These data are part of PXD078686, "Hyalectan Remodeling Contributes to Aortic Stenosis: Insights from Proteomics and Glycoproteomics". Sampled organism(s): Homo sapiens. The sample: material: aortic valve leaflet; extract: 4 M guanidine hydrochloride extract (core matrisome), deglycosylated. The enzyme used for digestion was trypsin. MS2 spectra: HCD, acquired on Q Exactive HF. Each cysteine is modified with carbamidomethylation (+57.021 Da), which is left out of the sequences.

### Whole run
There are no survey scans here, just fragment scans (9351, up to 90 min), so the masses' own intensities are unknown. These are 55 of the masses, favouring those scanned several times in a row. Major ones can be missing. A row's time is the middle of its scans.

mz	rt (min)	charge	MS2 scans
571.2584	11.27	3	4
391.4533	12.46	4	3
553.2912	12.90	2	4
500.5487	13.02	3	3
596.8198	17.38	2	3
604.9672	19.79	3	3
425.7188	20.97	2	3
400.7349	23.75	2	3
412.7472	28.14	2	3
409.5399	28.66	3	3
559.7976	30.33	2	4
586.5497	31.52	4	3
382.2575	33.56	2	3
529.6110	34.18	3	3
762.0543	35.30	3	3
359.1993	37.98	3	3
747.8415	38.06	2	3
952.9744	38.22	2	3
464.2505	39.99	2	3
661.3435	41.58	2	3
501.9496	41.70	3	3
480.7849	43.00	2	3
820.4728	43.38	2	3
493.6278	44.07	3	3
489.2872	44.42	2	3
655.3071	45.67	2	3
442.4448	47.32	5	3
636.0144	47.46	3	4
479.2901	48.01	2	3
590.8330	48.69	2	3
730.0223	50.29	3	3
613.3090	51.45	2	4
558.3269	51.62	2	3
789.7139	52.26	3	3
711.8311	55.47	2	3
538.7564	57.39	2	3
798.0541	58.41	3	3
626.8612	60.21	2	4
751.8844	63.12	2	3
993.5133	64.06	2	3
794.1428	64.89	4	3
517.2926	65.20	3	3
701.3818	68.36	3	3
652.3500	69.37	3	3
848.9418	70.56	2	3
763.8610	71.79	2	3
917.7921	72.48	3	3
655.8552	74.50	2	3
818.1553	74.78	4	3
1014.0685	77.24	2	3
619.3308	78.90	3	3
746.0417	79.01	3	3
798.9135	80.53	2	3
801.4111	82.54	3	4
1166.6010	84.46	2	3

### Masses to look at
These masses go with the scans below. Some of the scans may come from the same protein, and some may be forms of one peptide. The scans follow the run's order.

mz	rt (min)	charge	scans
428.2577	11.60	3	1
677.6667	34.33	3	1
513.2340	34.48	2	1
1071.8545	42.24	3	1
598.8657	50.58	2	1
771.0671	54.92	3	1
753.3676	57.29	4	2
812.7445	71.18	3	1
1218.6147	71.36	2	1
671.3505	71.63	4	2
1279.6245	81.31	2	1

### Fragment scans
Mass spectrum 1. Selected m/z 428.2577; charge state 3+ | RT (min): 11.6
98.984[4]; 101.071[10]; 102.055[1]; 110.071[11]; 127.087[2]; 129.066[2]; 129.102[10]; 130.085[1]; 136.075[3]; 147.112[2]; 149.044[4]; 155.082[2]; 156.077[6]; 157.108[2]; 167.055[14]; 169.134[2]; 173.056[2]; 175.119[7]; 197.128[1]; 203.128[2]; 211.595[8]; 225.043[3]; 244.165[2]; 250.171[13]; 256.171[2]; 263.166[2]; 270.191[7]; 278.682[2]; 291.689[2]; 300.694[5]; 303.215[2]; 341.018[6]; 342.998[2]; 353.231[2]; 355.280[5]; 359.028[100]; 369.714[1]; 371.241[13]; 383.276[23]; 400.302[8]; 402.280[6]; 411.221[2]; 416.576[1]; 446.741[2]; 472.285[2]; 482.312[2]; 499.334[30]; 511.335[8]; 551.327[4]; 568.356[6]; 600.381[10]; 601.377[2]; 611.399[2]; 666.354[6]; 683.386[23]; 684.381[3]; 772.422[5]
Explained peaks:
* 147.112 = y1
* 303.215 = y2
* 402.280 = y3
* 499.334 = y4
* 250.171 = y4^2
* 600.381 = y5
* 300.694 = y5^2
* 772.422 = y7
* 270.191 = b2
* 383.276 = b3
* 511.335 = b4
* 256.171 = b4^2
* 568.356 = b5
* 683.386 = b6
* 129.102 = y1-H2O
* 130.085 = y1-NH3
* 482.312 = y4-NH3
* 291.689 = y5-H2O^2
* 127.087 = b2-NH3^2
* 551.327 = b5-NH3
* 666.354 = b6-NH3
* 355.280 = a3
* 169.134 = internal PV-CO
* 173.056 = internal GD
* 197.128 = internal PV
* 353.231 = internal PVR
* 101.071 = imm Q
Top candidate: RLLQGDTPVRK - secure, 99%
Protein: Periostin (POSTN, Q15063)

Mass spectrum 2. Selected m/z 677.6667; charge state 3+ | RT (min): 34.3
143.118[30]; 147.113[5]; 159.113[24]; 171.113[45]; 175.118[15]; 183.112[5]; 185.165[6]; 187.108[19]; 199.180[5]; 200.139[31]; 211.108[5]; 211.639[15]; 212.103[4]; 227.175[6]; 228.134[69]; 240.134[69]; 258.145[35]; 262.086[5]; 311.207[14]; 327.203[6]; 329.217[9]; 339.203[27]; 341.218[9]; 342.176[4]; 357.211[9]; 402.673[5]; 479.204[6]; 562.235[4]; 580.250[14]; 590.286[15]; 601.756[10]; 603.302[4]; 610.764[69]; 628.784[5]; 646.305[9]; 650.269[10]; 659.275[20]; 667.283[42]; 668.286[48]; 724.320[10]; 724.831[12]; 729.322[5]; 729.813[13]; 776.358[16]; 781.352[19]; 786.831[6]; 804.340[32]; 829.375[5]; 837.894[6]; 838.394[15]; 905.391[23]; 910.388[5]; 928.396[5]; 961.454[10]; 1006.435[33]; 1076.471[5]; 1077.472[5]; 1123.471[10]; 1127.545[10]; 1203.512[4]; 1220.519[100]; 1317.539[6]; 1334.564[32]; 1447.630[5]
Explained peaks:
* 175.118 = y1
* 479.204 = y4
* 580.250 = y5
* 667.283 = y6
* 804.340 = y7
* 402.673 = y7^2
* 905.391 = y8
* 1006.435 = y9
* 171.113 = b2
* 258.145 = b3
* 357.211 = b4
* 562.235 = y5-H2O
* 240.134 = b3-H2O
* 339.203 = b4-H2O
* 143.118 = a2
* 329.217 = a4
* 668.286 = y6 13C
Top candidate: VASVIN(+0.98)INPNTTHSTGSCR with an M+2 precursor - outside chance, 30% / VASVININPN(+0.98)TTHSTGSCR with an M+2 precursor - outside chance, 25% / VASVININ(+0.98)PNTTHSTGSCR with an M+2 precursor - outside chance, 25% / VASVININPNTTHSTGSCR with an M+3 precursor - outside chance, 5%
Deamidation and a 13C precursor both add about 1 Da.
Protein: Lysosome-associated membrane glycoprotein 2 (LAMP2, P13473)

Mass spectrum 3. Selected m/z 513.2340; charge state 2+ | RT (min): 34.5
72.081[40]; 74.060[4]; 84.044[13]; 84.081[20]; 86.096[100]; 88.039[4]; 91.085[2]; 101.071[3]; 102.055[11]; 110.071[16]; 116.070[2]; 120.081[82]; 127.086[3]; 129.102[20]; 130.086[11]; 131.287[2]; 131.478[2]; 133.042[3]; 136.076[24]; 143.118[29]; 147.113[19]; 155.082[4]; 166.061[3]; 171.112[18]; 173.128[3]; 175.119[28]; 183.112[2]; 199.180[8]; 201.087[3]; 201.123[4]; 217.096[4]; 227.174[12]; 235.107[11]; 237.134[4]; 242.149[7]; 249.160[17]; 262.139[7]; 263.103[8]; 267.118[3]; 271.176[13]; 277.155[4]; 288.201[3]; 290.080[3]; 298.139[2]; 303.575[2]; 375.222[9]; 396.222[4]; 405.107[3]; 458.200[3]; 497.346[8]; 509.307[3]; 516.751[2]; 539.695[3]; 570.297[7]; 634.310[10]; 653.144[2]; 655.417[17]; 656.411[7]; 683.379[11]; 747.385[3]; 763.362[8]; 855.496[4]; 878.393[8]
Explained peaks:
* 147.113 = y1
* 262.139 = y2
* 375.222 = y3
* 763.362 = y6
* 878.393 = y7
* 263.103 = b2
* 129.102 = y1-H2O
* 130.086 = y1-NH3
* 235.107 = a2
* 290.080 = internal EC
* 405.107 = internal DEC
* 72.081 = imm V
* 84.044 = imm E-H2O
* 84.081 = imm K-NH3
* 86.096 = imm L/I
* 88.039 = imm D
* 102.055 = imm E
* 120.081 = imm F
* 133.042 = imm C(cam)
Top candidate: FDECVLDK - secure, 98%
Protein: NADH dehydrogenase [ubiquinone] 1 alpha subcomplex subunit 8 (NDUFA8, P51970)

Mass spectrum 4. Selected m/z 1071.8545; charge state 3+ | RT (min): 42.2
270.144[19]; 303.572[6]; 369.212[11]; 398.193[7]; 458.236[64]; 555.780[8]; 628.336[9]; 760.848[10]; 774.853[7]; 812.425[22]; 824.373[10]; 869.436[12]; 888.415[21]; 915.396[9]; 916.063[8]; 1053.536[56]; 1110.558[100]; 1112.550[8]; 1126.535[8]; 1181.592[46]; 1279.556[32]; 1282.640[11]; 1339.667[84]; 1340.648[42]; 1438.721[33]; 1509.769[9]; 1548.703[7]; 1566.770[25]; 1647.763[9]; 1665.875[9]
Explained peaks:
* 458.236 = y4
* 628.336 = y6
* 812.425 = y8
* 869.436 = y9
* 1053.536 = y11
* 1110.558 = y12
* 555.780 = y12^2
* 1181.592 = y13
* 1282.640 = y14
* 1339.667 = y15
* 1438.721 = y16
* 1509.769 = y17
* 1566.770 = y18
* 1665.875 = y19
* 1279.556 = b14
* 1548.703 = b17
* 774.853 = b17^2
* 1647.763 = b18
* 824.373 = b18^2
* 888.415 = b20^2
* 270.144 = internal P(+15.99)GV
* 369.212 = internal P(+15.99)GVV
Top candidate: GPSGP(+15.99)P(+15.99)GPDGNKGEP(+15.99)GVVGAVGTAGPSGPSGLPGER - outside chance, 10% / GPSGPP(+15.99)GP(+15.99)DGNKGEP(+15.99)GVVGAVGTAGPSGPSGLPGER - outside chance, 10% / GP(+15.99)SGPP(+15.99)GPDGNKGEP(+15.99)GVVGAVGTAGPSGPSGLPGER - outside chance, 10% / anything else - favoured, 70%
The peaks do not settle the modification site.
Protein: Collagen alpha-2(I) chain (COL1A2, P08123), if the peptide is right

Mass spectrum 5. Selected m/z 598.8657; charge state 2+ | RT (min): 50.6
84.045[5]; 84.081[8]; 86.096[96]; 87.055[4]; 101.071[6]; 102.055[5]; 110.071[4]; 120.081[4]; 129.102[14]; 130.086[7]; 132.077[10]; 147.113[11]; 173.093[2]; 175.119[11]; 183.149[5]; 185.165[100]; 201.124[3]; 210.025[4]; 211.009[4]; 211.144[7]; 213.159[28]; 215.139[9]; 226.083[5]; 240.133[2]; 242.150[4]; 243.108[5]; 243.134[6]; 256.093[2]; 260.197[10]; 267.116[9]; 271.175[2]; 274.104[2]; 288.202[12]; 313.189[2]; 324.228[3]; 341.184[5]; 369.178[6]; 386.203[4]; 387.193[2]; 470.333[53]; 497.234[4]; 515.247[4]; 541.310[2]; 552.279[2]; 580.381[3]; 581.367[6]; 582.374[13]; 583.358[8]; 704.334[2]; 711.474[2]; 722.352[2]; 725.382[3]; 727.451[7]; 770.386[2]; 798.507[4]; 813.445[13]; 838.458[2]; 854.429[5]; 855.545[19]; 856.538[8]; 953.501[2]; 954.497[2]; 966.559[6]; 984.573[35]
Explained peaks:
* 147.113 = y1
* 260.197 = y2
* 470.333 = y4
* 711.474 = y6
* 798.507 = y7
* 984.573 = y9
* 213.159 = b2
* 129.102 = y1-H2O
* 130.086 = y1-NH3
* 581.367 = y5-NH3
* 966.559 = y9-H2O
* 185.165 = a2
* 183.149 = internal PI-CO
* 201.124 = internal SL
* 211.144 = internal PI
* 215.139 = internal IE-CO
* 242.150 = internal LQ
* 243.134 = internal IE
* 256.093 = internal EGS-H2O
* 274.104 = internal EGS
* 324.228 = internal PII
* 386.203 = internal GSLQ
* 84.045 = imm E-H2O
* 84.081 = imm K-NH3
* 86.096 = imm L/I
* 101.071 = imm Q
* 102.055 = imm E
Top candidate: VIEGSLQPIIK - secure, 99%
Protein: Periostin (POSTN, Q15063)

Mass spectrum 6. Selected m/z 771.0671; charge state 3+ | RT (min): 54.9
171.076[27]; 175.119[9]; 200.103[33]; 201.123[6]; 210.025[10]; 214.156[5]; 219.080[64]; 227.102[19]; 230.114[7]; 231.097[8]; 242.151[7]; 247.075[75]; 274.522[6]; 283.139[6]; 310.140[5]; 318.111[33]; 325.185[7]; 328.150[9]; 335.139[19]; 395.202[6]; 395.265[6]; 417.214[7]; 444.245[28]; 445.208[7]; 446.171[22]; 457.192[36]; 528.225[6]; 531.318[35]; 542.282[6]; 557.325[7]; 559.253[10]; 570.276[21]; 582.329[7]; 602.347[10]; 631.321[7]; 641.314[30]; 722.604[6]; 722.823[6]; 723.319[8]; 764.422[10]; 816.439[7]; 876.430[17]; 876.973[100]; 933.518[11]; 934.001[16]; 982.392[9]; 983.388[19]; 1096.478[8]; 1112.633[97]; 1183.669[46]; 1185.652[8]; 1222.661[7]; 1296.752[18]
Explained peaks:
* 531.318 = y5
* 602.347 = y6
* 816.439 = y8
* 1112.633 = y11
* 1183.669 = y12
* 1296.752 = y13
* 876.973 = y17^2
* 933.518 = y18^2
* 247.075 = b2
* 318.111 = b3
* 446.171 = b4
* 559.253 = b5
* 219.080 = a2
* 200.103 = internal AQ
* 201.123 = internal TV
* 214.156 = internal QL-CO
* 227.102 = internal PE
* 231.097 = internal ET
* 242.151 = internal QL
* 310.140 = internal PET-H2O
* 328.150 = internal PET
* 457.192 = internal PETE
* 570.276 = internal PETEI
* 582.329 = internal PAKDVA
* 641.314 = internal PETEIA
Top candidate: DMAQLPETEIAPAKDVAPSTVK - probable, 90%
Protein: Microtubule-associated protein 4 (MAP4, P27816)

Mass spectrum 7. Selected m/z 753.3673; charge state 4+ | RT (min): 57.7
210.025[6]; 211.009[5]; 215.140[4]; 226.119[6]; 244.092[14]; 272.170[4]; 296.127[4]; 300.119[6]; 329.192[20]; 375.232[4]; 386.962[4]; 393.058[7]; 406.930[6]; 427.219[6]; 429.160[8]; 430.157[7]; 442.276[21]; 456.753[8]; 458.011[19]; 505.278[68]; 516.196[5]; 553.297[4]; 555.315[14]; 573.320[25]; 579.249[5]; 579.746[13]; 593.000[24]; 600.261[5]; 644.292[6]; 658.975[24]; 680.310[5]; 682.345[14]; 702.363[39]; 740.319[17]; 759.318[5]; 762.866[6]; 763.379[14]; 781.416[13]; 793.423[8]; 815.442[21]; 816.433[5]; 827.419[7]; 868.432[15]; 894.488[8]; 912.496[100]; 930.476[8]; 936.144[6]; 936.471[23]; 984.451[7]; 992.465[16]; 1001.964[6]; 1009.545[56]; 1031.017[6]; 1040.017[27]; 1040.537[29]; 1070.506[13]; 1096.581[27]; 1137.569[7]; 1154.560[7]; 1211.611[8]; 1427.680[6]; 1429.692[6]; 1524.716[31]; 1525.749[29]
Explained peaks:
* 272.170 = y2
* 329.192 = y3
* 442.276 = y4
* 573.320 = y5
* 702.363 = y6
* 815.442 = y7
* 912.496 = y8
* 456.753 = y8^2
* 1009.545 = y9
* 505.278 = y9^2
* 1096.581 = y10
* 1211.611 = y11
* 1427.680 = y13
* 1524.716 = y14
* 762.866 = y14^2
* 1040.017 = y19^2
* 936.144 = y26^3
* 894.488 = y8-H2O
* 1031.017 = y19-H2O^2
* 740.319 = b8-CH4SO
* 992.465 = b19-H2O^2
* 244.092 = internal DQ
* 300.119 = internal DSP
* 427.219 = internal PTID
* 429.160 = internal PSED
* 430.157 = internal ADQD
* 516.196 = internal PSEDS
* 555.315 = internal PTIDK
Top candidate: GM(+15.99)ADQDGLKPTIDKPSEDSPPLEMLGPR - secure, 99%
Protein: Inter-alpha-trypsin inhibitor heavy chain H1 (ITIH1, P19827)
Likely also present: TLCSLHGVFDLSR, charge 2, m/z 752.88; its peaks: b2 215.140, y3 375.232, y7 793.423, b8 868.432, y8 930.476

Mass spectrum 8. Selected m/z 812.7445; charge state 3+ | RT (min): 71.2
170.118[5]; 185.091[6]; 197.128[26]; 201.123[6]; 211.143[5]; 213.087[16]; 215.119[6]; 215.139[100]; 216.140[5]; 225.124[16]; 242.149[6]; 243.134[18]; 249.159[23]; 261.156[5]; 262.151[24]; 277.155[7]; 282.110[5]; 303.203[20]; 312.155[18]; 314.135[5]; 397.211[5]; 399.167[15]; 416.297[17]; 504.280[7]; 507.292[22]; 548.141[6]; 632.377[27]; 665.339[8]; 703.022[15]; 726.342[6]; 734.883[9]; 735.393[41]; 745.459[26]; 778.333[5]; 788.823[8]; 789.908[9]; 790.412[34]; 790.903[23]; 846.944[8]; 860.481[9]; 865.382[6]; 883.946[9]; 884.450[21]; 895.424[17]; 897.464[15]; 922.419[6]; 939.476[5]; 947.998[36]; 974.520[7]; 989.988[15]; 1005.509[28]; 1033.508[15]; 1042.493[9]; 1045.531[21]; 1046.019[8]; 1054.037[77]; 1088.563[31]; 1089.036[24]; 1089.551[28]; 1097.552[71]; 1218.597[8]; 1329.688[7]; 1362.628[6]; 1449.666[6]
Explained peaks:
* 416.297 = y3
* 632.377 = y5
* 745.459 = y6
* 860.481 = y7
* 974.520 = y8
* 1088.563 = y9
* 1329.688 = y11
* 790.412 = y13^2
* 846.944 = y14^2
* 897.464 = y15^2
* 947.998 = y16^2
* 1005.509 = y17^2
* 1054.037 = y18^2
* 703.022 = y18^3
* 1097.552 = y19^2
* 243.134 = b2
* 1449.666 = y12-NH3
* 939.476 = y16-NH3^2
* 1045.531 = y18-NH3^2
* 1089.036 = y19-NH3^2
* 225.124 = b2-H2O
* 312.155 = b3-H2O
* 726.342 = b7-H2O
* 215.139 = a2
* 185.091 = internal SP
* 201.123 = internal IS
* 213.087 = internal PD
* 242.149 = internal LQ
* 314.135 = internal PDT
Top candidate: EISPDTTLLDLQNNDISELRK + a sodium ion in place of a proton (+21.982 Da) (site open) - probable, 90%
Protein: Biglycan (BGN, P21810)

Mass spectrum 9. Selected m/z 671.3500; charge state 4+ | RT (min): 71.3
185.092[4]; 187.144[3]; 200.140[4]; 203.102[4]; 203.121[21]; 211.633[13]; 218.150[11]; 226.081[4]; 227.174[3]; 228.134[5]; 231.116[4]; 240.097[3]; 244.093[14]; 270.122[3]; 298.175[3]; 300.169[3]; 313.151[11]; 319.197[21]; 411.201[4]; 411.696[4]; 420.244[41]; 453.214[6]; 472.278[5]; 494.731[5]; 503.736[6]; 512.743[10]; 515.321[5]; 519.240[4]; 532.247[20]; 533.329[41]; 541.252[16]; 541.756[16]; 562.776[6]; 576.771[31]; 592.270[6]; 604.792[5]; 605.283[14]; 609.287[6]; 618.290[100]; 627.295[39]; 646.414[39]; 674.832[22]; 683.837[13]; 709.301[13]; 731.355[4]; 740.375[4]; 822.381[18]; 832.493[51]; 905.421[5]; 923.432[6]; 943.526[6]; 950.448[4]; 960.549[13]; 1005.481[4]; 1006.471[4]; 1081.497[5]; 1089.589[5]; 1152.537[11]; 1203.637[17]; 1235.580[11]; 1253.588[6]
Explained peaks:
* 218.150 = y2
* 319.197 = y3
* 420.244 = y4
* 533.329 = y5
* 646.414 = y6
* 832.493 = y7
* 960.549 = y8
* 1089.589 = y9
* 1203.637 = y10
* 231.116 = b2
* 592.270 = b5
* 200.140 = y2-H2O
* 515.321 = y5-H2O
* 943.526 = y8-NH3
* 203.121 = a2
Top candidate: MVSHHN(+0.98)LTTGATLINEQWLLTTAK with an M+2 precursor - favoured, 75% / MVSHHNLTTGATLINEQWLLTTAK with an M+3 precursor - outside chance, 15%
Deamidation and a 13C precursor both add about 1 Da.
Protein: Haptoglobin (HP, P00738) (or a close relative)

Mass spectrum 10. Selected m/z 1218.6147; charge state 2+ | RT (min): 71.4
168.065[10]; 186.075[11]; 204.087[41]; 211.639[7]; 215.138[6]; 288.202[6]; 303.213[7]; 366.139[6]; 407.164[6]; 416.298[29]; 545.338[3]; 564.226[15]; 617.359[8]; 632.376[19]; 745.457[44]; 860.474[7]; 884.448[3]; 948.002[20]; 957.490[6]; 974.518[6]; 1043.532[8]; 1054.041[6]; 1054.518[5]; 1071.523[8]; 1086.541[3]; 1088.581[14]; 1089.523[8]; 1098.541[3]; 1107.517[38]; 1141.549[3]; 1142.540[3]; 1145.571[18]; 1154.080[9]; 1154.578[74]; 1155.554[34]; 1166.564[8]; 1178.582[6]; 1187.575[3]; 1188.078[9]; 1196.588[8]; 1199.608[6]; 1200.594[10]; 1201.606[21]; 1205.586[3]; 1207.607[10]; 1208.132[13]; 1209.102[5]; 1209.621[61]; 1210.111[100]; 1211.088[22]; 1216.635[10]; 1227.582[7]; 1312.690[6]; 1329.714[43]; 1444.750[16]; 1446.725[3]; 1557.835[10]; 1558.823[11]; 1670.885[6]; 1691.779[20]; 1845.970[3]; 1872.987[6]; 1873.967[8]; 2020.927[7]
The same neutral mass as scan 8, in a different charge state and at about the same time. A modification may sit on another residue here, which would move the fragments between the two sites. Shared peaks include scan 8's y3, y5, y6, y7, y8, y9 and y11.
Explained peaks:
* 303.213 = y2
* 416.298 = y3
* 545.338 = y4
* 632.376 = y5
* 745.457 = y6
* 860.474 = y7
* 974.518 = y8
* 1088.581 = y9
* 1216.635 = y10
* 1329.714 = y11
* 1444.750 = y12
* 1557.835 = y13
* 1670.885 = y14
* 1872.987 = y16
* 1086.541 = y19^2
* 564.226 = b5
* 1107.517 = b10
* 1691.779 = b15
* 2020.927 = b18
* 1145.571 = b20^2
* 957.490 = y8-NH3
* 1071.523 = y9-NH3
* 1199.608 = y10-NH3
* 1312.690 = y11-NH3
* 1089.523 = b10-H2O
* 1209.621 = precursor-H2O^2
* 1210.111 = precursor-NH3^2
* 215.138 = internal TL
Top candidate: EISPDTTLLDLQNNDISELRK + a sodium ion in place of a proton (+21.982 Da) (site open) - probable, 90%
Protein: Biglycan (BGN, P21810)

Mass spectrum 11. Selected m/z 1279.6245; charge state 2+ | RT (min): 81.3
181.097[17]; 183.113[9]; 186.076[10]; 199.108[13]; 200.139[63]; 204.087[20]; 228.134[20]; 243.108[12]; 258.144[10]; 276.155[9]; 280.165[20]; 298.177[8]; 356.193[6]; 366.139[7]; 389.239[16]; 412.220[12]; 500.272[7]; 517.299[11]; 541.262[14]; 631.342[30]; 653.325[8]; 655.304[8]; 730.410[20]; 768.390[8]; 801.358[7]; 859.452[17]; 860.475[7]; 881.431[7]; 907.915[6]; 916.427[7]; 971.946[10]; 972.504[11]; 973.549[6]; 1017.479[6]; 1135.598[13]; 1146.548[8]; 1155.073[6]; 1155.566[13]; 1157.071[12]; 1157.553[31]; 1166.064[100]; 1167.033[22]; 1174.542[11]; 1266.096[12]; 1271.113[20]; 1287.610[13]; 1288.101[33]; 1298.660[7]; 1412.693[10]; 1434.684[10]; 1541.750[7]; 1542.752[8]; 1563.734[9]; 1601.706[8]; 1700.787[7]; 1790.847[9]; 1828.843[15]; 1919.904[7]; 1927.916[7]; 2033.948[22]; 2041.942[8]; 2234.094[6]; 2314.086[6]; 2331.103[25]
Explained peaks: nothing assigned
Top candidate: no confident match

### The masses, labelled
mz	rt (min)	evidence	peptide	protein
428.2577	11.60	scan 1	RLLQGDTPVRK	POSTN
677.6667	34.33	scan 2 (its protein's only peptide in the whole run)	VASVIN(+0.98)INPNTTHSTGSCR with an M+2 precursor (uncertain)	LAMP2 (rests on one peptide)
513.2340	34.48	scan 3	FDECVLDK	NDUFA8
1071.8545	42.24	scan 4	GPSGP(+15.99)P(+15.99)GPDGNKGEP(+15.99)GVVGAVGTAGPSGPSGLPGER (only a guess)	COL1A2, if the peptide is right
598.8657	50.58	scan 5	VIEGSLQPIIK	POSTN
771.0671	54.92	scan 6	DMAQLPETEIAPAKDVAPSTVK	MAP4
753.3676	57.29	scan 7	GM(+15.99)ADQDGLKPTIDKPSEDSPPLEMLGPR	ITIH1
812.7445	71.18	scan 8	EISPDTTLLDLQNNDISELRK with a sodium ion in place of a proton (+21.982 Da) (unlocalised)	BGN
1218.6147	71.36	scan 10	EISPDTTLLDLQNNDISELRK and a sodium ion in place of a proton (+21.982 Da), position not fixed by the fragments	BGN
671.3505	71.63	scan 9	MVSHHN(+0.98)LTTGATLINEQWLLTTAK with an M+2 precursor (uncertain)	HP (or a close relative)
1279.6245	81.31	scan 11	unlabelled	-

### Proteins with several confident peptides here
- Scans 1 and 5: 2 peptides of Periostin (POSTN, Q15063). These scans cover residues 684-694 and 806-816 of its 836 residues.